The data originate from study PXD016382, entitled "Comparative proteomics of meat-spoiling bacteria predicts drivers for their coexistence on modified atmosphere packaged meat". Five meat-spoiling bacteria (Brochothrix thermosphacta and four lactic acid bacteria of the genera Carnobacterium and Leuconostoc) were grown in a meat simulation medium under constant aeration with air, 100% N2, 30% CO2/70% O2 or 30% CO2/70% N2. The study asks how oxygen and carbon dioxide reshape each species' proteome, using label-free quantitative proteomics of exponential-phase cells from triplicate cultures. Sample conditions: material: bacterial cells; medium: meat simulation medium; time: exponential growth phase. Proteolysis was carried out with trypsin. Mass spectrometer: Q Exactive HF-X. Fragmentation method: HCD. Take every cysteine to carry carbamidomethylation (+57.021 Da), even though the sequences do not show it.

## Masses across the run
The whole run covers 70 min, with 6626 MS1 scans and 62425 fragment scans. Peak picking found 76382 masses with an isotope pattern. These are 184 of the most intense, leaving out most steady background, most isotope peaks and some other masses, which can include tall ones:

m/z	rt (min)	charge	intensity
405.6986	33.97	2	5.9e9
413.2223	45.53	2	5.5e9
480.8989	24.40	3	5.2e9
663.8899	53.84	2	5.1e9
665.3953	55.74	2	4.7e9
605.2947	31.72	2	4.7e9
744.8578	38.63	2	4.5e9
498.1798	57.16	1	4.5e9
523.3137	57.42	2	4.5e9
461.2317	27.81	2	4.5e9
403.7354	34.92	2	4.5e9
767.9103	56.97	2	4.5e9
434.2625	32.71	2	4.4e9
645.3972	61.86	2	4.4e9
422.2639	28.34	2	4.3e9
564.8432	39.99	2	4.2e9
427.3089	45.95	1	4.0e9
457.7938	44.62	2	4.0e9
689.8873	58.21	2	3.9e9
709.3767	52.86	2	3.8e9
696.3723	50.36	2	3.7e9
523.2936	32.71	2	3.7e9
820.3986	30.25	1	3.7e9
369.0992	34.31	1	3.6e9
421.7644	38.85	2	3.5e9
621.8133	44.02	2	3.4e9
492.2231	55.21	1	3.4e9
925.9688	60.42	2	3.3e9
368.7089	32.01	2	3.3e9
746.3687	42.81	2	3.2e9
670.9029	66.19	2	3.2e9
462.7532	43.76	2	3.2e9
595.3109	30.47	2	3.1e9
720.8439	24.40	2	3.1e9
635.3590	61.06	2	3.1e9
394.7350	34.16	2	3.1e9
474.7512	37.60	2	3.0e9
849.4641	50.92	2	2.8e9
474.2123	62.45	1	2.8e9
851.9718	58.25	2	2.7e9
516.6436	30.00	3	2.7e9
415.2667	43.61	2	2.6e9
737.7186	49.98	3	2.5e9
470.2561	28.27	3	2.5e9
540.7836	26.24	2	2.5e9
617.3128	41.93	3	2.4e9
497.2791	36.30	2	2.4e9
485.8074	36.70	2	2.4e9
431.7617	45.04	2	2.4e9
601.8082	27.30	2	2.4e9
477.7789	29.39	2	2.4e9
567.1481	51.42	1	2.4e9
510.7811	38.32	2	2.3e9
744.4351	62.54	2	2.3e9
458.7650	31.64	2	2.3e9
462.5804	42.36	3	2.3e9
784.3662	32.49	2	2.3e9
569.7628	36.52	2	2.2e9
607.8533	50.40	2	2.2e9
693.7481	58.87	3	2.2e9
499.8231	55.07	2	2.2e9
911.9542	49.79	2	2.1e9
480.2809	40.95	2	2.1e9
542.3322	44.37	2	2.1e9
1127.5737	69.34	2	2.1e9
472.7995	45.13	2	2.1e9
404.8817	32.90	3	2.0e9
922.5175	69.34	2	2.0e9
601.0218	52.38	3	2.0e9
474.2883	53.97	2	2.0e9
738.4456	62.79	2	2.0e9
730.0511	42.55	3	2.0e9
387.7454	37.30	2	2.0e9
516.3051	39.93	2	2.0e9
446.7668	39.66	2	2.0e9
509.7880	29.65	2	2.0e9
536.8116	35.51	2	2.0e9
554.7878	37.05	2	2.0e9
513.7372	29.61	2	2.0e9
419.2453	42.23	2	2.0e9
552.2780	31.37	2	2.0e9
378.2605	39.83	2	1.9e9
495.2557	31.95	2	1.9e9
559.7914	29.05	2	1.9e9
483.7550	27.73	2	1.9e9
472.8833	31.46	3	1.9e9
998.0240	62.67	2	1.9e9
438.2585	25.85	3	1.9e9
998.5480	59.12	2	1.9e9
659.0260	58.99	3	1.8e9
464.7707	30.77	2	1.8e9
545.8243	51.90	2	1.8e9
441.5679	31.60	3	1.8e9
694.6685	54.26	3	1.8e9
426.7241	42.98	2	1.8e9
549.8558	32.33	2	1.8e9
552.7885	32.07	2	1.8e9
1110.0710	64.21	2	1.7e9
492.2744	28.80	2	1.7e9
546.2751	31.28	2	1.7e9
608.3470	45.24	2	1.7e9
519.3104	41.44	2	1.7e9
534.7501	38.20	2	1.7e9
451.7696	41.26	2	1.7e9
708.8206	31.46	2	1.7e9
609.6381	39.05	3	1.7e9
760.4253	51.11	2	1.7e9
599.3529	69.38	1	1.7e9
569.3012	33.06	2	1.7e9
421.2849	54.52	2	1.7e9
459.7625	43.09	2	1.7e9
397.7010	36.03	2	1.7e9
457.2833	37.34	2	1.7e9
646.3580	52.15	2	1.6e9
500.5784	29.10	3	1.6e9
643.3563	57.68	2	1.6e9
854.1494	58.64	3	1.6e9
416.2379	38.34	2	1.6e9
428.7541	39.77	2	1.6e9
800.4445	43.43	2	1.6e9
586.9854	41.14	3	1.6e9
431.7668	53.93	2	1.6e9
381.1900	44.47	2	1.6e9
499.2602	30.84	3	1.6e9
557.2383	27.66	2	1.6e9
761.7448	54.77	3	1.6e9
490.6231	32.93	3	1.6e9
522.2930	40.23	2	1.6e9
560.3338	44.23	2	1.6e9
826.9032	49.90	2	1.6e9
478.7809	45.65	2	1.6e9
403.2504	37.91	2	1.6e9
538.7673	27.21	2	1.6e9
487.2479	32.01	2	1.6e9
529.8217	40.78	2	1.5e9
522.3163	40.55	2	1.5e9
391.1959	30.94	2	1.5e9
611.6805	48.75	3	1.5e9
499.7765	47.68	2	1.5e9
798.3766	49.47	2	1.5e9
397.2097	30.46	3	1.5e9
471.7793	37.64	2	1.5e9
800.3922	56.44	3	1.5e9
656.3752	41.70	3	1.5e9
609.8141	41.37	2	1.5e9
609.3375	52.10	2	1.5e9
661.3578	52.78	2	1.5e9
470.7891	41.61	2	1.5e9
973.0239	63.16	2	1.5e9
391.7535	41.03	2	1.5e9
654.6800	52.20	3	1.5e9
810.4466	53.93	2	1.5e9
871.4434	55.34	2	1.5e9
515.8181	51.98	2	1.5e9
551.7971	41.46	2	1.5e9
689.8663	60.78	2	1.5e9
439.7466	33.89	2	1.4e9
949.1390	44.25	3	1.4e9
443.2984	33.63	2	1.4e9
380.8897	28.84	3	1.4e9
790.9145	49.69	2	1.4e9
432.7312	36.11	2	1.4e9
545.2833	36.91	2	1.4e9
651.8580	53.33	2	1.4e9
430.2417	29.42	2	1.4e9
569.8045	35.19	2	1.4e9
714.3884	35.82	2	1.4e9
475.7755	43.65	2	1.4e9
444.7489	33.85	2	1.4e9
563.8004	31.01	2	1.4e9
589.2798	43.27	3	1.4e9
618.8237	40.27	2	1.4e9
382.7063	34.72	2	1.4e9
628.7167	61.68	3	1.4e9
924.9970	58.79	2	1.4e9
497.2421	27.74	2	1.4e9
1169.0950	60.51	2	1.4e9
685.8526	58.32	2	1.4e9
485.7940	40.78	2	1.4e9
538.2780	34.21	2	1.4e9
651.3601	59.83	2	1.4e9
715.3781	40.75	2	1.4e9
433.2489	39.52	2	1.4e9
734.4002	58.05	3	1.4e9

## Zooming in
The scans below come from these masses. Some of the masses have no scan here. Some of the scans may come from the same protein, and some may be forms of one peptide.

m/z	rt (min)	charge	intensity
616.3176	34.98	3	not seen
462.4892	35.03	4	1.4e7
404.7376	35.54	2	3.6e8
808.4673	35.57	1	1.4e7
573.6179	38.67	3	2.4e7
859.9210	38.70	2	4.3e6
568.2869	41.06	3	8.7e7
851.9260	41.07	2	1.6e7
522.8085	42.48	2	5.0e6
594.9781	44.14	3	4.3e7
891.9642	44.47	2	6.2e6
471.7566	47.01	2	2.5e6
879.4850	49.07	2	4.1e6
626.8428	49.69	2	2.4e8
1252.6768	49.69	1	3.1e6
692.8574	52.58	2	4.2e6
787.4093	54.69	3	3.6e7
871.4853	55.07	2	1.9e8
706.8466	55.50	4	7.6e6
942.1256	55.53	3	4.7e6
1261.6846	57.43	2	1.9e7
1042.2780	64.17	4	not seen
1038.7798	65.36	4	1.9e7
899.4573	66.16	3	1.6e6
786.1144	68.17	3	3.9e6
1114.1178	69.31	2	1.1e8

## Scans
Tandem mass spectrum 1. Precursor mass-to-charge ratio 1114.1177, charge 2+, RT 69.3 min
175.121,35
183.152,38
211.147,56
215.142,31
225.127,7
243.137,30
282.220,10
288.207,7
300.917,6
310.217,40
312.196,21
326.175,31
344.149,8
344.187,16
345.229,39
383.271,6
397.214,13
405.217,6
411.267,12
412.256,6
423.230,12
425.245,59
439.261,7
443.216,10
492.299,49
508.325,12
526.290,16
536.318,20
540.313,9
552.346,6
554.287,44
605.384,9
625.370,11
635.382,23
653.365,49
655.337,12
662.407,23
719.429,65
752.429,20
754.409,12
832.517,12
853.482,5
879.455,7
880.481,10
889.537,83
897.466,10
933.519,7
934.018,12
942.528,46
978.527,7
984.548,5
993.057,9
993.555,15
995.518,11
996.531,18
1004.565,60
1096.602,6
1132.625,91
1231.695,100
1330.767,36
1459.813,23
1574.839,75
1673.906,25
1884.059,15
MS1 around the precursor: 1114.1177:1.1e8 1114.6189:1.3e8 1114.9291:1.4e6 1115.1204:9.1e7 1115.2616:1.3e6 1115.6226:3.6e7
Assigned peaks:
175.12	y1 +R
288.21	y2 +I
345.23	y3 +G
492.30	y4 +F
605.38	y5 +I
662.41	y6 +G
719.43	y7 +G
832.52	y8 +L
889.54	y9 +G
1004.57	y10 +D
1132.63	y11 +Q
1231.70	y12 +V
1330.77	y13 +V
1459.81	y14 +E
1574.84	y15 +D
1673.91	y16 +V
1884.06	y18 +PL
942.53	y18++
993.06	y19++ +T
243.14	b2 +EL
344.19	b3 +T
897.47	b8
996.53	b9 +V
933.52	y18-H2O++
934.02	y18-NH3++
225.13	b2-H2O
326.18	b3-H2O
423.23	b4-H2O
536.32	b5-H2O
635.38	b6-H2O
879.46	b8-H2O
978.53	b9-H2O
215.14	a2
183.15	internal PL-CO
211.15	internal PL
310.22	internal PLV
312.20	internal LTP
344.15	internal VDE
411.27	internal TPLV
425.25	internal PLVD
443.22	internal VDEV
554.29	internal PLVDE
993.56	y19++ isotope
Leading candidate: ELTPLVDEVVQDGLGGIFGIR
Estimated confidence: possible, 50%
Runners-up: EITPLVDEVVQDGLGGIFGIR - possible, 50%
I/L variants: identical fragment masses.
From: Glutamyl aminopeptidase (pepA, A0AAW9KAD4)

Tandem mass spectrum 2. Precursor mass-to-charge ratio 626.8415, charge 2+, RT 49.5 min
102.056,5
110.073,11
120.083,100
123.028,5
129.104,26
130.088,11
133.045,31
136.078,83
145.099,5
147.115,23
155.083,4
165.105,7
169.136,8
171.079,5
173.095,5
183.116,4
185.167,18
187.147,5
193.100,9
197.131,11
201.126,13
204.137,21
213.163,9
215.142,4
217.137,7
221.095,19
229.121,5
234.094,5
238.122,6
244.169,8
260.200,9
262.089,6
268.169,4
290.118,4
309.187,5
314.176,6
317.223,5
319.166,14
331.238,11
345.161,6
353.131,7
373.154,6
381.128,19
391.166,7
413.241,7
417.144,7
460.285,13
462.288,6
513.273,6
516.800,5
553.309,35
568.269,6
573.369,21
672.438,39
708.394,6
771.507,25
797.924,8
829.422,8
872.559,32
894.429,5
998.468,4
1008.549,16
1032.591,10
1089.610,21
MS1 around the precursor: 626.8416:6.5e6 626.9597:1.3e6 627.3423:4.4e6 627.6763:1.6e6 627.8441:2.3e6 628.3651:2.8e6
Assigned peaks:
147.12	y1 +K
260.20	y2 +L
331.24	y3 +A
460.29	y4 +E
573.37	y5 +I
672.44	y6 +V
771.51	y7 +V
872.56	y8 +T
1032.59	y9 +C
516.80	y9++
1089.61	y10 +G
221.10	b2 +YG
381.13	b3 +C
129.10	y1-H2O
130.09	y1-NH3
193.10	a2
353.13	a3
183.12	internal TV-H2O
185.17	internal VI-CO
201.13	internal TV
213.16	internal VI
234.09	internal CT-CO
262.09	internal CT
314.18	internal IEA
102.06	imm E
133.05	imm C(cam)
136.08	imm Y
Leading candidate: YGCTVVIEALK
Estimated confidence: confident, 99%
Runners-up: none
From: Glutamyl aminopeptidase (pepA, A0AAW9KAD4)

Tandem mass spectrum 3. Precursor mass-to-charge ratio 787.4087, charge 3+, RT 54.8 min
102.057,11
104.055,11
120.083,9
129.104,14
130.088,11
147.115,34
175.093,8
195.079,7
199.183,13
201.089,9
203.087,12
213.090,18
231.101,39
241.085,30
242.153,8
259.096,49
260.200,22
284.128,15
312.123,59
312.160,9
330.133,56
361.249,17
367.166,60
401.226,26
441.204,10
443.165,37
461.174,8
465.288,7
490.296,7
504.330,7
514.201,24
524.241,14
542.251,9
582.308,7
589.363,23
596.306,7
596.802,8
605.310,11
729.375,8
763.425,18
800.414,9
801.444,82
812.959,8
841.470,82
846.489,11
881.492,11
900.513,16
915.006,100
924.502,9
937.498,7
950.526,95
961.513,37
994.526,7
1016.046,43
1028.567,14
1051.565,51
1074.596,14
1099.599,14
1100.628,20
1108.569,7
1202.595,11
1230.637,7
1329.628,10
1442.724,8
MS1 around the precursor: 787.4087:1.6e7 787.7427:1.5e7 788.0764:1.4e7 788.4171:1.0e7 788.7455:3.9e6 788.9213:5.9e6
Assigned peaks:
147.12	y1 +K
260.20	y2 +I
361.25	y3 +T
490.30	y4 +E
589.36	y5 +V
801.44	y7 +PD
401.23	y7++
900.51	y8 +V
1100.63	y10 +SI
763.43	y14++
812.96	y15++ +V
841.47	y16++ +G
915.01	y17++ +F
950.53	y18++ +A
1016.05	y19++ +M
1051.57	y20++ +A
259.10	b2 +EE
330.13	b3 +A
461.17	b4 +M
129.10	y1-H2O
130.09	y1-NH3
241.09	b2-H2O
312.12	b3-H2O
443.17	b4-H2O
514.20	b5-H2O
102.06	a1
231.10	a2
175.09	internal AM-CO
201.09	internal EA
203.09	internal AM
213.09	internal PD
312.16	internal VPD
441.20	internal PDVE
542.25	internal PDVET
104.06	imm M
120.08	imm F
Leading candidate: EEAMAFGVRPGDSIVPDVETIK
Estimated confidence: confident, 99%
Runners-up: none
From: Glutamyl aminopeptidase (pepA, A0AAW9KAD4)

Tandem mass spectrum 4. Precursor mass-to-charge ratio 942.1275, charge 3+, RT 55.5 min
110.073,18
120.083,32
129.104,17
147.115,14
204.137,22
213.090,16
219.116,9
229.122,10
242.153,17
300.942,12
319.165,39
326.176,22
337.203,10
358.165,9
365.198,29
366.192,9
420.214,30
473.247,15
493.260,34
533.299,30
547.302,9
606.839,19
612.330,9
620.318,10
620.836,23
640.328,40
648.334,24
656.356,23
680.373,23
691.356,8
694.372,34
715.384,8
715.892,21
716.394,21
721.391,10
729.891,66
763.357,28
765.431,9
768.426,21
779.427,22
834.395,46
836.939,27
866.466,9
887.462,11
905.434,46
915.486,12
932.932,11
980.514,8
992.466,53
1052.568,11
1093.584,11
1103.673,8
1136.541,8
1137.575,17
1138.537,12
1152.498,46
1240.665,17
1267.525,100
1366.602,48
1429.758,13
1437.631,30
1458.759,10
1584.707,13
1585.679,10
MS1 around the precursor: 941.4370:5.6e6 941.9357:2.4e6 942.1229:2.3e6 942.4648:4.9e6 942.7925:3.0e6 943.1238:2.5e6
Assigned peaks:
147.12	y1 +K
319.17	y3 +GD
420.21	y4 +T
533.30	y5 +L
648.33	y6 +D
763.36	y7 +D
834.40	y8 +A
905.43	y9 +A
992.47	y10 +S
1152.50	y11 +C
1267.53	y12 +D
1366.60	y13 +V
1437.63	y14 +A
1584.71	y15 +F
365.20	b4
493.26	b5 +Q
640.33	b6 +F
768.43	b7 +K
980.51	b9 +PD
1093.58	b10 +L
547.30	b10++
1240.67	b11 +F
620.84	b11++
694.37	b12++ +F
1458.76	b13 +A
729.89	b13++
779.43	b14++ +V
836.94	b15++ +D
129.10	y1-H2O
337.20	a4
612.33	a6
213.09	internal PD
219.12	internal FA
229.12	internal DL
326.18	internal PDL
473.25	internal PDLF
620.32	internal PDLFF
691.36	internal PDLFFA
110.07	imm H
120.08	imm F
Leading candidate: GAVHQFKPDLFFAVDCSAADDLTGDK
Estimated confidence: confident, 99%
Runners-up: none
From: Glutamyl aminopeptidase (pepA, A0AAW9KAD4)

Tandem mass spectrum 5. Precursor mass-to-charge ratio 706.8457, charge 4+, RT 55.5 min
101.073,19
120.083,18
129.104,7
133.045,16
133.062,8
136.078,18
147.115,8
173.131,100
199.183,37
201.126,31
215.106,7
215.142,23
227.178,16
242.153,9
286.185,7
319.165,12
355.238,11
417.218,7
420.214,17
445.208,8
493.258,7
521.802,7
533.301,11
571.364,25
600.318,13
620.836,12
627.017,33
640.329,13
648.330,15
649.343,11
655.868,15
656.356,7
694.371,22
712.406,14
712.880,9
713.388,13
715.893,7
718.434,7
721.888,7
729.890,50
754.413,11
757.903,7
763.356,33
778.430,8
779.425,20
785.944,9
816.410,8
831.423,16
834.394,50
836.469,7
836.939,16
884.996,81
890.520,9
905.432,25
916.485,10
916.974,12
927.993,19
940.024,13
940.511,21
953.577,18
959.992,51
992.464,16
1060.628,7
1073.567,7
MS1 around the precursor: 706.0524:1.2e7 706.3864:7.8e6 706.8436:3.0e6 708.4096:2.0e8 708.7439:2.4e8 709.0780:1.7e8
The same neutral mass as scan 4, at another charge and at about the same time. Recurring here: that scan's y3, y4, y5, y6, y7, y8, y9 and y10.
Assigned peaks:
147.12	y1 +K
319.17	y3 +GD
420.21	y4 +T
533.30	y5 +L
648.33	y6 +D
763.36	y7 +D
834.39	y8 +A
905.43	y9 +A
992.46	y10 +S
493.26	b5
640.33	b6 +F
620.84	b11++
694.37	b12++ +F
729.89	b13++ +A
779.43	b14++ +V
836.94	b15++ +D
129.10	y1-H2O
101.07	a2
120.08	imm F
133.05	imm C(cam)
Leading candidate: GAVHQFKPDLFFAVDCSAADDLTGDK
Estimated confidence: confident, 99%
Runners-up: none
From: Glutamyl aminopeptidase (pepA, A0AAW9KAD4)
Probably mixed in: SISGIM[Oxidation]MGEHGLTAFPVLSR [z=3] - b2 201.13, y5 571.36, y6 718.43, y8 890.52, y10 1060.63

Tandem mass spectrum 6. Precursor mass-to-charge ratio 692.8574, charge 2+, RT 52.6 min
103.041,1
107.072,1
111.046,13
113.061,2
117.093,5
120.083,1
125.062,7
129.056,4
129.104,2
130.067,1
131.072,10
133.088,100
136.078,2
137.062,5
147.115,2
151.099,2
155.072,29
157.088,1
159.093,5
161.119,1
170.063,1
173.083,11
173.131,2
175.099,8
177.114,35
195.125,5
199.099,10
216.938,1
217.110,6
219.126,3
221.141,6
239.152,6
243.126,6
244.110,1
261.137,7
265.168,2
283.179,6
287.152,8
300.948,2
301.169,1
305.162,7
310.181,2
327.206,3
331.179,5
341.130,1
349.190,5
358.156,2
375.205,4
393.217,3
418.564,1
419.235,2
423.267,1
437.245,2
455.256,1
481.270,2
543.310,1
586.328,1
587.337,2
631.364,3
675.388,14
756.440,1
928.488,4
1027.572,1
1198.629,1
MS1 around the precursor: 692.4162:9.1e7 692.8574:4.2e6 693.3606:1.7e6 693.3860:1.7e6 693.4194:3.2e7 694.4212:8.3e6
Assigned peaks:
147.12	y1 +K
310.18	y2 +Y
423.27	y3 +L
586.33	y4 +Y
756.44	y6 +GL
928.49	y8 +GD
1027.57	y9 +V
1198.63	y11 +GN
244.11	b2 +WG
358.16	b3 +N
129.10	y1-H2O
341.13	b3-NH3
136.08	imm Y
159.09	imm W
Leading candidate: WGNVGDGLYLYK
Estimated confidence: probable, 90%
Runners-up: none
From: LURP-one-related family protein (RAK27_02855, A0AAW9JVC4)

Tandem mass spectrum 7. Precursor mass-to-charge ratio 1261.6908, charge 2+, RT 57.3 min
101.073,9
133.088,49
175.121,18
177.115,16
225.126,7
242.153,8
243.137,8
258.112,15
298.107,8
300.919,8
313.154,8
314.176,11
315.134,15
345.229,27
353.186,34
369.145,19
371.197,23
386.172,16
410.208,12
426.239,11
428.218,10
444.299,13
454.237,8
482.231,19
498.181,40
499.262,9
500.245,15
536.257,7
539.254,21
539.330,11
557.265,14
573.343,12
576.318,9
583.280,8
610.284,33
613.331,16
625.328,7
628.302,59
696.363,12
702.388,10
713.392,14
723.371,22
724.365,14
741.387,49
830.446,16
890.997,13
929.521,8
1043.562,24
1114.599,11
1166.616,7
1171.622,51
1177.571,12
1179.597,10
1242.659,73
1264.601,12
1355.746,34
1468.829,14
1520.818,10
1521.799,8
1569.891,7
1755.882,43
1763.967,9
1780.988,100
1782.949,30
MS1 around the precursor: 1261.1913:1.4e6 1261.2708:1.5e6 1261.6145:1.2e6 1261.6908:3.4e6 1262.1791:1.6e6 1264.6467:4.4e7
Assigned peaks:
175.12	y1 +R
345.23	y3 +GL
444.30	y4 +V
573.34	y5 +E
702.39	y6 +E
830.45	y7 +Q
929.52	y8 +V
1043.56	y9 +N
1114.60	y10 +A
1171.62	y11 +G
1242.66	y12 +A
1355.75	y13 +I
1468.83	y14 +L
1569.89	y15 +T
1780.99	y17 +PN
891.00	y17++
243.14	b2 +EL
1763.97	y17-NH3
225.13	b2-H2O
242.15	internal IAG
258.11	internal GEA
313.15	internal PNT
314.18	internal EAL
371.20	internal GEAL
426.24	internal LPNT
539.33	internal PNTLI
101.07	imm Q
Leading candidate: ELKGEALPNTLIAGANVQEEVGLR isolated at M+1
Estimated confidence: probable, 90%
Runners-up: none
From: Glutamyl aminopeptidase (pepA, A0AAW9KAD4)

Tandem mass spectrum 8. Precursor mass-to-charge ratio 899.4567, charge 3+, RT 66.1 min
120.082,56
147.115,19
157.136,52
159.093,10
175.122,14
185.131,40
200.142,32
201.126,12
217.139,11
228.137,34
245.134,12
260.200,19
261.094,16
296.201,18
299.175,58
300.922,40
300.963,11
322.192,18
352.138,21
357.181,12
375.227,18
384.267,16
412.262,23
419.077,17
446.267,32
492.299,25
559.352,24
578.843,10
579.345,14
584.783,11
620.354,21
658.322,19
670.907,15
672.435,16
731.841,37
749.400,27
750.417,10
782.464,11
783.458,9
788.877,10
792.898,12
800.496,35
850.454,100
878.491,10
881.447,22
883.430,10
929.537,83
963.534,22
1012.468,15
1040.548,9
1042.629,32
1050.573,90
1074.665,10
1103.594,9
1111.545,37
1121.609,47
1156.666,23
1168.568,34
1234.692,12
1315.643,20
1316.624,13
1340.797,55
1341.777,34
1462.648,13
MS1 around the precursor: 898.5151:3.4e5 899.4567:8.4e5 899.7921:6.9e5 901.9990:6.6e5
Assigned peaks:
175.12	y1 +R
322.19	y2 +F
492.30	y4 +GL
620.35	y5 +Q
749.40	y6 +E
850.45	y7 +T
963.53	y8 +I
1050.57	y9 +S
1121.61	y10 +A
1234.69	y11 +L
245.13	b2 +IM
883.43	b8
1012.47	b9 +E
1111.55	b10 +V
1168.57	b11 +G
584.78	b11++
1315.64	b12 +F
658.32	b12++
1462.65	b13 +M[Oxidation]
731.84	b13++
1103.59	y10-H2O
217.14	a2
157.14	internal LA-CO
185.13	internal LA
201.13	internal SI
299.18	internal QGL
352.14	internal GFM[Oxidation]
120.08	imm F
Leading candidate: IMLAAHMDEVGFM[Oxidation]LASITEQGLFR
Estimated confidence: confident, 99%
Runners-up: none
From: Glutamyl aminopeptidase (pepA, A0AAW9KAD4)

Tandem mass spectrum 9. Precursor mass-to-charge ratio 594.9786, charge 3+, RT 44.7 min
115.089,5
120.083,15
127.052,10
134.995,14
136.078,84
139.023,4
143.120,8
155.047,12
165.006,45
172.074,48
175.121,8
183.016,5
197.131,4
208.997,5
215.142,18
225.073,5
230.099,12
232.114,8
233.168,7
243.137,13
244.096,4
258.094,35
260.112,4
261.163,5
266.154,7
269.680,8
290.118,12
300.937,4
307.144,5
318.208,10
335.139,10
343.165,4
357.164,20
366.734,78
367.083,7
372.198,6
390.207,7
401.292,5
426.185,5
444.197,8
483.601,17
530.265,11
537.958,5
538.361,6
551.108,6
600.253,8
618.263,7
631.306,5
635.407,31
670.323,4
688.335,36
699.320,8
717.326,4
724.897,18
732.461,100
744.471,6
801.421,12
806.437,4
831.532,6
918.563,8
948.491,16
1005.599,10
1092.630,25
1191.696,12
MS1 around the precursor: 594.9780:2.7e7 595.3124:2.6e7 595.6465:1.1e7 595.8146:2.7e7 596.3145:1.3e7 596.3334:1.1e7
Assigned peaks:
175.12	y1 +R
401.29	y3 +LL
269.68	y4++ +H
635.41	y5 +P
318.21	y5++
732.46	y6 +P
366.73	y6++
831.53	y7 +V
918.56	y8 +S
1005.60	y9 +S
1092.63	y10 +S
1191.70	y11 +V
724.90	y13++ +PC
483.60	y13+++
537.96	y14+++ +Y
172.07	b2 +GN
335.14	b3 +Y
261.16	y4-NH3++
155.05	b2-NH3
307.14	a3
197.13	internal VP
230.10	internal PC-CO
232.11	internal CV-CO
258.09	internal PC
260.11	internal CV
357.16	internal PCV
444.20	internal PCVS
618.26	internal PCVSSS
136.08	imm Y
Leading candidate: GNYPCVSSSVPPHLLR
Estimated confidence: confident, 99%
Runners-up: none
From: Glutamyl aminopeptidase (pepA, A0AAW9KAD4)
Probably mixed in: EIFLGTPEER [z=2] - b2 243.14, b3 390.21, y4 530.27, y6 688.34, y7 801.42, y8 948.49

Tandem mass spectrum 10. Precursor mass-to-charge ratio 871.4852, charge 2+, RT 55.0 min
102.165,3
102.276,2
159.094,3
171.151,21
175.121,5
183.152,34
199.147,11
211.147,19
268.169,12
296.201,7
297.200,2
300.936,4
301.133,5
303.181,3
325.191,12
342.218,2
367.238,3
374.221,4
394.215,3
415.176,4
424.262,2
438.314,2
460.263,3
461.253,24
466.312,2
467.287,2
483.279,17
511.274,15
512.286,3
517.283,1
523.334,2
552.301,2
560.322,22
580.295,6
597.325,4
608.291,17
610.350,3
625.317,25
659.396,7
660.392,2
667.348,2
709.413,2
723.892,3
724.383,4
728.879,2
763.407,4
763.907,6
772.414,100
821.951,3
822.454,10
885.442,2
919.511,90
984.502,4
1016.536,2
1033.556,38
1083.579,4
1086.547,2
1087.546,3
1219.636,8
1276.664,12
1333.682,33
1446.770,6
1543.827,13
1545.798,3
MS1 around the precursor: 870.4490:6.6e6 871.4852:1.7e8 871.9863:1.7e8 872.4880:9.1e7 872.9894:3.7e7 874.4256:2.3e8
Assigned peaks:
175.12	y1 +R
303.18	y2 +Q
374.22	y3 +A
461.25	y4 +S
560.32	y5 +V
659.40	y6 +V
822.45	y7 +Y
919.51	y8 +P
460.26	y8++
1033.56	y9 +N
517.28	y9++
1219.64	y10 +W
1276.66	y11 +G
1333.68	y12 +G
667.35	y12++
1446.77	y13 +L
723.89	y13++
1543.83	y14 +P
772.41	y14++
821.95	y15++ +V
199.15	b2 +VV
296.20	b3 +P
466.31	b5 +LG
523.33	b6 +G
709.41	b7 +W
1083.58	b10 +NPY
1016.54	y9-NH3
763.41	y14-H2O++
763.91	y14-NH3++
171.15	a2
438.31	a5
183.15	internal PL-CO
211.15	internal PL
268.17	internal PLG
301.13	internal WN
325.19	internal PLGG
367.24	internal VPLG
415.18	internal GGWN
511.27	internal PLGGW
625.32	internal PLGGWN
159.09	imm W
Leading candidate: VVPLGGWNPYVVSAQR
Estimated confidence: confident, 99%
Runners-up: none
From: Glutamyl aminopeptidase (pepA, A0AAW9KAD4)

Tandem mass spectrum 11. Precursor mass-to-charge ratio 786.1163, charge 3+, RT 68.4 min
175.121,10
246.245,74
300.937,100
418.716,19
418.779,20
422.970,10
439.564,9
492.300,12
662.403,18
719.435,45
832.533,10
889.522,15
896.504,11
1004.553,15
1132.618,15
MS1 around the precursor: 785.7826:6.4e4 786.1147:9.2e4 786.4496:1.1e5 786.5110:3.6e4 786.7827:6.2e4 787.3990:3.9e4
Assigned peaks:
175.12	y1 +R
492.30	y4 +FGI
662.40	y6 +GI
719.44	y7 +G
889.52	y9 +GL
1004.55	y10 +D
1132.62	y11 +Q
896.50	b8
Leading candidate: KELTPLVDEVVQDGLGGIFGIR isolated at M+1
Estimated confidence: possible, 45%
Runners-up: KEITPLVDEVVQDGLGGIFGIR isolated at M+1 - possible, 45%
I/L variants: identical fragment masses.
From: Glutamyl aminopeptidase (pepA, A0AAW9KAD4)

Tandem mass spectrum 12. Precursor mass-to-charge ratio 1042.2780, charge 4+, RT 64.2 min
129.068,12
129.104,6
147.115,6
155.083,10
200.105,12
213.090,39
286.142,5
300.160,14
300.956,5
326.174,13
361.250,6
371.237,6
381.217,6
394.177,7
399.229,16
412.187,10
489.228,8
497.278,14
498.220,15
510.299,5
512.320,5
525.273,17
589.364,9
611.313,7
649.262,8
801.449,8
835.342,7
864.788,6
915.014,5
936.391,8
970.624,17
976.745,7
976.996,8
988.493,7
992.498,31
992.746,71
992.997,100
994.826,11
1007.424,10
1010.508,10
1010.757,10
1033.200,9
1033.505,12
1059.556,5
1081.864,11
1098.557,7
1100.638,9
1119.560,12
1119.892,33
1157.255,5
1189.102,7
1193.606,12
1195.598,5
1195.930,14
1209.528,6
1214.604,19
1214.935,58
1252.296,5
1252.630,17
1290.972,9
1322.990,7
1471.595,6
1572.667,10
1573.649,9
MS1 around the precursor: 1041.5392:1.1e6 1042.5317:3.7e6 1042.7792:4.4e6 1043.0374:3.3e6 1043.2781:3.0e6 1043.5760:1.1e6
Compared with scan 3, the neutral mass is about 1805.88 Da heavier. The peaks in common include that scan's y1, y3, y5, y7, y10 and y17++.
Assigned peaks:
147.12	y1 +K
361.25	y3 +TI
589.36	y5 +VE
801.45	y7 +PD
1100.64	y10 +SIV
915.01	y17++
1059.56	y20++ +AM[Oxidation]A
1252.63	y23++ +KEE
1081.86	y30+++
1119.56	y31+++ +L
1157.26	y32+++ +I
1195.60	y33+++ +D
1214.60	y34+++ +G
1252.30	y35+++ +I
1322.99	y37+++ +PD
992.50	y37++++
129.07	b2 +AG
200.11	b3 +A
412.19	b5 +PD
525.27	b6 +I
129.10	y1-H2O
394.18	b5-H2O
497.28	a6
286.14	internal DIG
326.17	internal PDI
399.23	internal IGDI
611.31	internal PDIGDI
992.75	y37++++ isotope
993.00	y37++++ 2nd isotope
1119.89	y31+++ isotope
1195.93	y33+++ isotope
1214.94	y34+++ isotope
Leading candidate: AGAPDIGDILFDAGFDSKEEAM[Oxidation]AFGVRPGDSIVPDVETIK
Estimated confidence: probable, 90%
Runners-up: none
From: Glutamyl aminopeptidase (pepA, A0AAW9KAD4)

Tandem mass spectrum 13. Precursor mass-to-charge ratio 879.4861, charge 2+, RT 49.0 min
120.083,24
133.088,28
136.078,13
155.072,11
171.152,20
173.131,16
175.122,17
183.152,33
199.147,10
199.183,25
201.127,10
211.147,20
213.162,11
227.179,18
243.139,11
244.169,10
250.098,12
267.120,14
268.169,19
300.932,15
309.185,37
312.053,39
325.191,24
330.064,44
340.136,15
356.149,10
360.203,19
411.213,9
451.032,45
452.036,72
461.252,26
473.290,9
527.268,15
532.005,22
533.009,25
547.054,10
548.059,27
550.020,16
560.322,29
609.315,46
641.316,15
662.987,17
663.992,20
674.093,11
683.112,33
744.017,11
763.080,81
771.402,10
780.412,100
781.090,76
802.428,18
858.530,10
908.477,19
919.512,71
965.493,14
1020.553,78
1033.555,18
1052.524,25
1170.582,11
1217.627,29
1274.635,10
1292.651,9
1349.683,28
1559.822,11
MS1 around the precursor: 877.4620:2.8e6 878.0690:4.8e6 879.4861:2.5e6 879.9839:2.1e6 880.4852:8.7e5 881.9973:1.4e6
Compared with scan 10, the neutral mass is about 16.00 Da heavier. Shared peaks include that scan's b2, y1, y4, y5, y8 and y9. Moved by the same mass, divided by the ion's charge: that scan's y11 to 1292.65, y12 to 1349.68, y14 to 1559.82, y14++ to 780.41.
Assigned peaks:
175.12	y1 +R
461.25	y4 +SAQ
560.32	y5 +V
919.51	y8 +PYV
1033.56	y9 +N
1292.65	y11 +GW[Oxidation]
1349.68	y12 +G
1559.82	y14 +PL
780.41	y14++
199.15	b2 +VV
1217.63	y10-H2O
609.32	y10-H2O++
1274.64	y11-H2O
771.40	y14-H2O++
171.15	a2
268.17	internal PLG
325.19	internal PLGG
527.27	internal PLGGW[Oxidation]
641.32	internal PLGGW[Oxidation]N
136.08	imm Y
Leading candidate: VVPLGGW[Oxidation]NPYVVSAQR
Estimated confidence: likely, 75%
Runners-up: none
From: Glutamyl aminopeptidase (pepA, A0AAW9KAD4), if the peptide is right

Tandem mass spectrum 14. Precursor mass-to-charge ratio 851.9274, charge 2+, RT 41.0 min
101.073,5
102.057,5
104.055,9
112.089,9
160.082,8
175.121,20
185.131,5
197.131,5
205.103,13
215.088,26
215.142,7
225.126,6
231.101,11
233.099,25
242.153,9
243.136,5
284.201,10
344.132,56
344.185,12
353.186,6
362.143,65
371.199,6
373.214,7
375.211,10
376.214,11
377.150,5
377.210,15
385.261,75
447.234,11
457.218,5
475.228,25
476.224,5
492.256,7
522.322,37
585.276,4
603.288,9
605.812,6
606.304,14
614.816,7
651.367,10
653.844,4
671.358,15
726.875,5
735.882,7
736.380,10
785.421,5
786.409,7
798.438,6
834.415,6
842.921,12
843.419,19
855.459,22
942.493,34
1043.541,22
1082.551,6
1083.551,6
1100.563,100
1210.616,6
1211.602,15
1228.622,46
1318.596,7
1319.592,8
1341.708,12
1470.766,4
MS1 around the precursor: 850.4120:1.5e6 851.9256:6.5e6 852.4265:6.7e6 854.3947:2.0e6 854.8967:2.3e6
Assigned peaks:
175.12	y1 +R
385.26	y3 +PI
522.32	y4 +H
651.37	y5 +E
798.44	y6 +F
855.46	y7 +G
942.49	y8 +S
1043.54	y9 +T
1100.56	y10 +G
1228.62	y11 +Q
614.82	y11++
1341.71	y12 +L
671.36	y12++
1470.77	y13 +E
735.88	y13++
786.41	y14++ +T
233.10	b2 +MT
362.14	b3 +E
475.23	b4 +L
603.29	b5 +Q
1318.60	b12
1082.55	y10-H2O
1210.62	y11-H2O
1211.60	y11-NH3
605.81	y11-H2O++
606.30	y11-NH3++
726.88	y13-H2O++
215.09	b2-H2O
344.13	b3-H2O
457.22	b4-H2O
585.28	b5-H2O
205.10	a2
447.23	a4
842.92	precursor-H2O++
843.42	precursor-NH3++
215.14	internal EL-CO
225.13	internal EL-H2O
231.10	internal TE
242.15	internal LQ
243.14	internal EL
344.19	internal TEL
353.19	internal ELQ-H2O
371.20	internal ELQ
101.07	imm Q
102.06	imm E
104.06	imm M
112.09	imm R-NH3
736.38	y13++ isotope
1083.55	y10-H2O isotope
1319.59	b12 isotope
Leading candidate: MTELQGTSGFEHPIR
Estimated confidence: confident, 99%
Runners-up: none
From: Glutamyl aminopeptidase (pepA, A0AAW9KAD4)

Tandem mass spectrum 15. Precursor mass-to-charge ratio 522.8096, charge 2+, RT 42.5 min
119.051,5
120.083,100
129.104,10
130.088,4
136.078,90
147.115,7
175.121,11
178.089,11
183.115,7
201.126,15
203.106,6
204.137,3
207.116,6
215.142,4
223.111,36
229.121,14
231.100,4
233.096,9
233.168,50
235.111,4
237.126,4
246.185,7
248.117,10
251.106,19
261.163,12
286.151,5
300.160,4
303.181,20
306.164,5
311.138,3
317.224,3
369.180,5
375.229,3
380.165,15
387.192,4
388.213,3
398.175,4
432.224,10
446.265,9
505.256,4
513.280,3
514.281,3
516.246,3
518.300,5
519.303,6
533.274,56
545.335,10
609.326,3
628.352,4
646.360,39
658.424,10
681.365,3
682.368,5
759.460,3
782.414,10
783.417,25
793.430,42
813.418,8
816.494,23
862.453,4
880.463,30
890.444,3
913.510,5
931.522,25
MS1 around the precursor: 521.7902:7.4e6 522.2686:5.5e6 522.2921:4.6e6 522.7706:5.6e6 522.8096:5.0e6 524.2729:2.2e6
Assigned peaks:
147.12	y1 +K
246.19	y2 +V
375.23	y3 +E
446.27	y4 +A
545.34	y5 +V
658.42	y6 +L
816.49	y8 +GT
931.52	y9 +D
229.12	b2 +ID
387.19	b4 +GT
129.10	y1-H2O
130.09	y1-NH3
913.51	y9-H2O
369.18	b4-H2O
201.13	a2
300.16	internal VAE
Leading candidate: IDGTLVAEVK
Estimated confidence: confident, 99%
Runners-up: none
From: LURP-one-related family protein (RAK27_02855, A0AAW9JVC4)
Probably mixed in: YSFLTEQR [z=2] - y1 175.12, b2 251.11, y2 303.18, b3 398.18, y3 432.22, y4 533.27, y5 646.36, y6 793.43, y7 880.46

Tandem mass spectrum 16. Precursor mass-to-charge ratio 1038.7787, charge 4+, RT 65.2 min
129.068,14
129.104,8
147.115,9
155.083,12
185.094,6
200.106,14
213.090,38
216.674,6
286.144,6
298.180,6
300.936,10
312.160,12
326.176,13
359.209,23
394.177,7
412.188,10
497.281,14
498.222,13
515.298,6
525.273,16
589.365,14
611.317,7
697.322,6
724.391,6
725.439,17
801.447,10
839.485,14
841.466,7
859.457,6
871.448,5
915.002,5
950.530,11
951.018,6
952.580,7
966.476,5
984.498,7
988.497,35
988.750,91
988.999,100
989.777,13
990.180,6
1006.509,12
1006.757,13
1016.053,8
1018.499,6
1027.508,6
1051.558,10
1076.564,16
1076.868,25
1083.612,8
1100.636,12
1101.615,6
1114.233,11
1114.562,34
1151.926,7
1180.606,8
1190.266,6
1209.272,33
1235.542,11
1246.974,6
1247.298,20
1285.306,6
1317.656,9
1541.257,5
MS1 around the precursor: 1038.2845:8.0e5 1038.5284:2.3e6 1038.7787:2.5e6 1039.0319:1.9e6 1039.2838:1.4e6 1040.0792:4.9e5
Assigned peaks:
147.12	y1 +K
589.37	y5
801.45	y7 +PD
1100.64	y10 +SIV
841.47	y16++
915.00	y17++ +F
950.53	y18++ +A
1016.05	y19++ +M
1051.56	y20++ +A
1180.61	y22++ +EE
1027.51	y29+++
1114.23	y31+++ +LF
1151.93	y32+++ +I
1190.27	y33+++ +D
1209.27	y34+++ +G
1246.97	y35+++ +I
1285.31	y36+++ +D
1317.66	y37+++ +P
988.50	y37++++
129.07	b2 +AG
200.11	b3 +A
412.19	b5 +PD
525.27	b6 +I
697.32	b8 +GD
129.10	y1-H2O
1083.61	y10-NH3
394.18	b5-H2O
497.28	a6
286.14	internal DIG
312.16	internal VPD
326.18	internal PDI
498.22	internal PDIGD
988.75	y37++++ isotope
989.00	y37++++ 2nd isotope
1114.56	y31+++ isotope
1247.30	y35+++ isotope
Leading candidate: AGAPDIGDILFDAGFDSKEEAMAFGVRPGDSIVPDVETIK isolated at M+2
Estimated confidence: probable, 90%
Runners-up: none
From: Glutamyl aminopeptidase (pepA, A0AAW9KAD4)

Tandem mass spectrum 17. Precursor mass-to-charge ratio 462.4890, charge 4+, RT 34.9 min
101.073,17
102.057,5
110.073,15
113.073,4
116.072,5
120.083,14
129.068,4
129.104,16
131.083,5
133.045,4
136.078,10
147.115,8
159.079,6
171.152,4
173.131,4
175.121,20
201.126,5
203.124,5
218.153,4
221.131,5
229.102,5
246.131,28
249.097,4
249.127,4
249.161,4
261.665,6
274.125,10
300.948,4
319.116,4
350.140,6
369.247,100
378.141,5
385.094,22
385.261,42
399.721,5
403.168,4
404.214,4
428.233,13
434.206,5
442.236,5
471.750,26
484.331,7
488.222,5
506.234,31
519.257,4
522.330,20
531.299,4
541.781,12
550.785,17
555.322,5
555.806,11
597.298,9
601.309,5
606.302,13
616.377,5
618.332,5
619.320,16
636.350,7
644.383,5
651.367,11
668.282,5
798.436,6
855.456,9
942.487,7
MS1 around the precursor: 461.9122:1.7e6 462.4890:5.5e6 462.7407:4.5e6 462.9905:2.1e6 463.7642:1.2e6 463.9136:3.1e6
Against scan 14, the neutral mass is about 144.09 Da heavier. Recurring here: scan 14's y1, y3, y5, y6, y7 and y8. Moved by the same mass: scan 14's b3 to 506.23 (b4 here), b4 to 619.32 (b5 here).
Assigned peaks:
175.12	y1 +R
385.26	y3 +PI
261.67	y4++ +H
651.37	y5 +E
798.44	y6 +F
399.72	y6++
855.46	y7 +G
428.23	y7++
942.49	y8 +S
471.75	y8++
550.79	y10++ +GT
506.23	b4
619.32	b5 +L
541.78	y10-H2O++
606.30	y11-NH3++
442.24	b4-CH4SO
488.22	b4-H2O
555.32	b5-CH4SO
601.31	b5-H2O
378.14	internal M[Oxidation]TE
101.07	imm Q
102.06	imm E
110.07	imm H
120.08	imm F
Leading candidate: KM[Oxidation]TELQGTSGFEHPIR
Estimated confidence: confident, 99%
Runners-up: none
From: Glutamyl aminopeptidase (pepA, A0AAW9KAD4)

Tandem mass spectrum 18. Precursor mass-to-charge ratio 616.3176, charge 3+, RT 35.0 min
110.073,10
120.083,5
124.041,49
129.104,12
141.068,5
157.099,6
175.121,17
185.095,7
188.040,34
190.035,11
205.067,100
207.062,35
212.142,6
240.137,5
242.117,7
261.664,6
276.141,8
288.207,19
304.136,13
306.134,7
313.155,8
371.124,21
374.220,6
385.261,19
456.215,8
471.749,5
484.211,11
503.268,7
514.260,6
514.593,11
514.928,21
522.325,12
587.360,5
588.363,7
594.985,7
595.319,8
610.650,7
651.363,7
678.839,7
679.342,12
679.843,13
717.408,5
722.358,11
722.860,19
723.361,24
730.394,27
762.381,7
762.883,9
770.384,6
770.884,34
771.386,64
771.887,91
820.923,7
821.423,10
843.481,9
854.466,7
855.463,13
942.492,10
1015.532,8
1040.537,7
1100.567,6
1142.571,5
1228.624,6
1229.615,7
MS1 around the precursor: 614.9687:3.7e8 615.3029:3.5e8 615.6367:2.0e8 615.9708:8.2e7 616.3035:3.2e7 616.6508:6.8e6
The same neutral mass as scan 17, in a different charge state and at about the same time. The peaks in common include scan 17's y1, y3, y4++, y5, y7, y8 and y8++.
Assigned peaks:
175.12	y1 +R
288.21	y2 +I
385.26	y3 +P
522.33	y4 +H
261.66	y4++
651.36	y5 +E
855.46	y7 +GF
942.49	y8 +S
471.75	y8++
1100.57	y10 +GT
1228.62	y11 +Q
276.14	b2 +KM[Oxidation]
212.14	b2-CH4SO
594.99	precursor-CH4SO+++
610.65	precursor-NH3+++
110.07	imm H
120.08	imm F
595.32	precursor-CH4SO+++ isotope
Leading candidate: KM[Oxidation]TELQGTSGFEHPIR
Estimated confidence: probable, 90%
Runners-up: none
From: Glutamyl aminopeptidase (pepA, A0AAW9KAD4)
Probably mixed in: ESGDLINEAQR [z=2] - y3 374.22, y6 730.39, y7 843.48, y9 1015.53

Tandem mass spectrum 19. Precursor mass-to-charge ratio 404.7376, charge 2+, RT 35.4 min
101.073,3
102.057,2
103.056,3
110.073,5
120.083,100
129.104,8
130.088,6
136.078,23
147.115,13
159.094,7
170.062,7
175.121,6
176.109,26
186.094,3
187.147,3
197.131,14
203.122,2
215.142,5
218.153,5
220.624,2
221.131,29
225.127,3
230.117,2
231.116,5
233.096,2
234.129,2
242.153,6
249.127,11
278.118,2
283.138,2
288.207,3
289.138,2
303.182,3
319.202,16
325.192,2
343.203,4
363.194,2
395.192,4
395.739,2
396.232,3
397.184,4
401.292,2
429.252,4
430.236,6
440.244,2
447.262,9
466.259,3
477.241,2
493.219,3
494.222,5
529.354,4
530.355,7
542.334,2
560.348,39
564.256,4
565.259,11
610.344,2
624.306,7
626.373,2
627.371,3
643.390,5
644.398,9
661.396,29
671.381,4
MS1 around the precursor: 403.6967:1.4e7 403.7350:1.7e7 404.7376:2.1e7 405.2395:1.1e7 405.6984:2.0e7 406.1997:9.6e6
Assigned peaks:
147.12	y1 +K
218.15	y2 +A
319.20	y3 +T
447.26	y4 +Q
560.35	y5 +L
661.40	y6 +T
249.13	b2 +FT
129.10	y1-H2O
130.09	y1-NH3
429.25	y4-H2O
430.24	y4-NH3
542.33	y5-H2O
643.39	y6-H2O
231.12	b2-H2O
221.13	a2
187.15	internal TL-CO
197.13	internal TL-H2O
215.14	internal TL
230.12	internal QT
242.15	internal LQ
325.19	internal TLQ-H2O
343.20	internal TLQ
101.07	imm Q
120.08	imm F
Leading candidate: FTLQTAK
Estimated confidence: confident, 99%
Runners-up: none
From: Glutamyl aminopeptidase (pepA, A0AAW9KAD4)

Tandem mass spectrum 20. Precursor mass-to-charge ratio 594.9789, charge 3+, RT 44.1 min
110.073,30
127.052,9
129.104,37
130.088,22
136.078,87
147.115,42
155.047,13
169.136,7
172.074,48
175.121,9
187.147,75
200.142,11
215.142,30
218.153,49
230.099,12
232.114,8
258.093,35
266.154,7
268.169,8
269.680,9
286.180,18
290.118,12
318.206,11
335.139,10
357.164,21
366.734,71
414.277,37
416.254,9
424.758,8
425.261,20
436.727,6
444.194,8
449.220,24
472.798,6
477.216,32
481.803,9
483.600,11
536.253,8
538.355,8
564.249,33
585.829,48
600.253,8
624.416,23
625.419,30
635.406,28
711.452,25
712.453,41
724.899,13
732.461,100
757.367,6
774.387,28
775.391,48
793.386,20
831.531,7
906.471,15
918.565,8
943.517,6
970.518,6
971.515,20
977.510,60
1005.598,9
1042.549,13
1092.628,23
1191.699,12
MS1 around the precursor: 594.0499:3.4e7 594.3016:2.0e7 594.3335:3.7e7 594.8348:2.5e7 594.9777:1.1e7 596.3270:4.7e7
The same precursor as scan 9. Shared peaks include scan 9's y6++, y7, y8, y9, y10, y11, y13++ and y13+++.
Assigned peaks:
175.12	y1 +R
538.36	y4 +HLL
269.68	y4++
635.41	y5 +P
318.21	y5++
732.46	y6 +P
366.73	y6++
831.53	y7 +V
918.57	y8 +S
1005.60	y9 +S
1092.63	y10 +S
1191.70	y11 +V
724.90	y13++ +PC
483.60	y13+++
172.07	b2 +GN
335.14	b3 +Y
155.05	b2-NH3
357.16	internal PCV
444.19	internal PCVS
110.07	imm H
136.08	imm Y
Leading candidate: GNYPCVSSSVPPHLLR
Estimated confidence: confident, 99%
Runners-up: none
From: Glutamyl aminopeptidase (pepA, A0AAW9KAD4)

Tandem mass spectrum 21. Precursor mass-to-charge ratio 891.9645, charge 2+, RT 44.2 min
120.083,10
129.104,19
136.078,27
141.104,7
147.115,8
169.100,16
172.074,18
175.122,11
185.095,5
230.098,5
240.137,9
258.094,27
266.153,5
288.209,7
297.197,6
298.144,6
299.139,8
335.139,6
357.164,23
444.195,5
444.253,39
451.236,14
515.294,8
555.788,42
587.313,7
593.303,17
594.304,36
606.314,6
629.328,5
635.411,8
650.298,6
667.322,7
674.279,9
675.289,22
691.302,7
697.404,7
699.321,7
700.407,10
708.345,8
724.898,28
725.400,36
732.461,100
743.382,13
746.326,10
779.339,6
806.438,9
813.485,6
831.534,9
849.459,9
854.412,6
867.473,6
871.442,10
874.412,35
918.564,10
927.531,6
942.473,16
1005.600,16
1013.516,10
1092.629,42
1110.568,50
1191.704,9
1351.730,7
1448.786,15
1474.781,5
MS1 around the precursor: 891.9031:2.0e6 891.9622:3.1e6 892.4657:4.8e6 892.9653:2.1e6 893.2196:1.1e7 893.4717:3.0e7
The same neutral mass as scan 20, at another charge and at about the same time. The peaks in common include that scan's y5, y6, y7, y8, y9, y10, y11 and y13++.
Assigned peaks:
175.12	y1 +R
288.21	y2 +L
635.41	y5 +PHL
732.46	y6 +P
831.53	y7 +V
918.56	y8 +S
1005.60	y9 +S
1092.63	y10 +S
1191.70	y11 +V
1351.73	y12 +C
1448.79	y13 +P
724.90	y13++
806.44	y14++ +Y
172.07	b2 +GN
335.14	b3 +Y
691.30	b6 +PCV
674.28	b6-NH3
357.16	internal PCV
444.20	internal PCVS
136.08	imm Y
725.40	y13++ isotope
Leading candidate: GNYPCVSSSVPPHLLR
Estimated confidence: confident, 99%
Runners-up: none
From: Glutamyl aminopeptidase (pepA, A0AAW9KAD4)

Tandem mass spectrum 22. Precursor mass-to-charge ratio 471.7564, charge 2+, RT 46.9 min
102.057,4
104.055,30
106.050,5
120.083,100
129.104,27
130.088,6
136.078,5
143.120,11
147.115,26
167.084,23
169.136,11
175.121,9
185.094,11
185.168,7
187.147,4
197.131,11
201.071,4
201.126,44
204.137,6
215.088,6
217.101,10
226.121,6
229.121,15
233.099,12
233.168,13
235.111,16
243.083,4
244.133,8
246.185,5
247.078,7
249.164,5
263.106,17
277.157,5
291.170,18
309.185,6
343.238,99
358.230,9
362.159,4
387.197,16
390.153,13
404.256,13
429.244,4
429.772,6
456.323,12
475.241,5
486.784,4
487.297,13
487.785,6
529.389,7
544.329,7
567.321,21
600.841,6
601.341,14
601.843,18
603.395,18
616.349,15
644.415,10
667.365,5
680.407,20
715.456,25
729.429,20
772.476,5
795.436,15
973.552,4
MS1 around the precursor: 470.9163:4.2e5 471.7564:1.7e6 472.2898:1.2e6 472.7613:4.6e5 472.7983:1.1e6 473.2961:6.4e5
Assigned peaks:
147.12	y1 +K
204.14	y2 +G
291.17	y3 +S
404.26	y4 +L
567.32	y5 +Y
680.41	y6 +I
795.44	y7 +D
263.11	b2 +FD
129.10	y1-H2O
130.09	y1-NH3
235.11	a2
120.08	imm F
136.08	imm Y
Leading candidate: FDIYLSGK
Estimated confidence: confident, 99%
Runners-up: none
From: LURP-one-related family protein (RAK27_02855, A0AAW9JVC4)

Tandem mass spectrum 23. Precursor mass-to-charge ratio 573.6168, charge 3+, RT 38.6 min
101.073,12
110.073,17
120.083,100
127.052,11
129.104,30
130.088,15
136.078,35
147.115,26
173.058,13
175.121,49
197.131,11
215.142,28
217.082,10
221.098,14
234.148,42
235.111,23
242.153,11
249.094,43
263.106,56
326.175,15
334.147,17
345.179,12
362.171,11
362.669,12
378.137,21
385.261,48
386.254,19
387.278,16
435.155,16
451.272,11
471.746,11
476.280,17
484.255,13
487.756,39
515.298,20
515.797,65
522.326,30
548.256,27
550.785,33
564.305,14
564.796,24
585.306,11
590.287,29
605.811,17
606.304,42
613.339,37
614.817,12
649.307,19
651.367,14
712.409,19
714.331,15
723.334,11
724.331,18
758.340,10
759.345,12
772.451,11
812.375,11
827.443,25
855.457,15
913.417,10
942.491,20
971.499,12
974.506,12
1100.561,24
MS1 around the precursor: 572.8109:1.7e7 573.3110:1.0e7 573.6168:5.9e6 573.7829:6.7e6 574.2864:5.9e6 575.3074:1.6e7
Compared with scan 14, this peptide measures about 15.99 Da heavier. The peaks in common include scan 14's y1, y3, y4, y5, y7, y8, y10 and y11++. Moved by the same mass: scan 14's b2 to 249.09, b3 to 378.14.
Assigned peaks:
175.12	y1 +R
385.26	y3 +PI
522.33	y4 +H
651.37	y5 +E
855.46	y7 +GF
942.49	y8 +S
471.75	y8++
1100.56	y10 +GT
550.79	y10++
614.82	y11++ +Q
249.09	b2 +M[Oxidation]T
378.14	b3 +E
605.81	y11-H2O++
606.30	y11-NH3++
759.35	b7-H2O
221.10	a2
334.15	internal GFE
101.07	imm Q
110.07	imm H
120.08	imm F
Leading candidate: M[Oxidation]TELQGTSGFEHPIR
Estimated confidence: confident, 99%
Runners-up: none
From: Glutamyl aminopeptidase (pepA, A0AAW9KAD4)
Probably mixed in: GDFDVHLESK [z=2] - y1 147.12, b2 173.06, y2 234.15, b4 435.16, y4 476.28, y5 613.34, y6 712.41, b8 913.42, y8 974.51

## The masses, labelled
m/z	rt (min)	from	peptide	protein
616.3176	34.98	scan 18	KM[Oxidation]TELQGTSGFEHPIR	pepA
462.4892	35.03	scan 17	KM[Oxidation]TELQGTSGFEHPIR	pepA
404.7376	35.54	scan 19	FTLQTAK	pepA
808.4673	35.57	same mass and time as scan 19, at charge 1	FTLQTAK	pepA
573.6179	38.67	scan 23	M[Oxidation]TELQGTSGFEHPIR	pepA
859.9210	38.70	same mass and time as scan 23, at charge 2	M[Oxidation]TELQGTSGFEHPIR	pepA
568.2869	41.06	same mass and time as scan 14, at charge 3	MTELQGTSGFEHPIR	pepA
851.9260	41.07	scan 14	MTELQGTSGFEHPIR	pepA
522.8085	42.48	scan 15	IDGTLVAEVK	LURP-one-related family protein (A0AAW9JVC4)
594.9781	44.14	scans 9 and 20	GNYPCVSSSVPPHLLR	pepA
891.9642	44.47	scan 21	GNYPCVSSSVPPHLLR	pepA
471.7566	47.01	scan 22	FDIYLSGK	LURP-one-related family protein (A0AAW9JVC4)
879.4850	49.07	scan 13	VVPLGGW[Oxidation]NPYVVSAQR (uncertain)	pepA, if the peptide is right
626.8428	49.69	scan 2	YGCTVVIEALK	pepA
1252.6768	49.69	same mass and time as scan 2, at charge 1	YGCTVVIEALK	pepA
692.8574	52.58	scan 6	WGNVGDGLYLYK	LURP-one-related family protein (A0AAW9JVC4)
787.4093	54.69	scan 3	EEAMAFGVRPGDSIVPDVETIK	pepA
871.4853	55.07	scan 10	VVPLGGWNPYVVSAQR	pepA
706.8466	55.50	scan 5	GAVHQFKPDLFFAVDCSAADDLTGDK	pepA
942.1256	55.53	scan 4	GAVHQFKPDLFFAVDCSAADDLTGDK	pepA
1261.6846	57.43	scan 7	ELKGEALPNTLIAGANVQEEVGLR isolated at M+1	pepA
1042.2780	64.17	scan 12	AGAPDIGDILFDAGFDSKEEAM[Oxidation]AFGVRPGDSIVPDVETIK	pepA
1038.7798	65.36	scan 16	AGAPDIGDILFDAGFDSKEEAMAFGVRPGDSIVPDVETIK isolated at M+2	pepA
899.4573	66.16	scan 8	IMLAAHMDEVGFM[Oxidation]LASITEQGLFR	pepA
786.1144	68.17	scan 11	KELTPLVDEVVQDGLGGIFGIR isolated at M+1 (I or L uncertain)	pepA
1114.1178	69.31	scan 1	ELTPLVDEVVQDGLGGIFGIR (I or L uncertain)	pepA

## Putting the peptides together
- Scans 1, 2, 3, 4, 5, 7, 8, 9, 10, 11, 12, 14, 16, 17, 18, 19, 20, 21 and 23: 13 peptides of Glutamyl aminopeptidase (pepA, A0AAW9KAD4). These scans cover residues 11-26, 31-52, 62-124, 130-169, 185-219 and 223-248 of its 359 residues. Scan 13 may belong here too.
- Scans 6, 15 and 22: 3 peptides of LURP-one-related family protein (RAK27_02855, A0AAW9JVC4). These scans cover residues 34-55 and 65-72 of its 169 residues.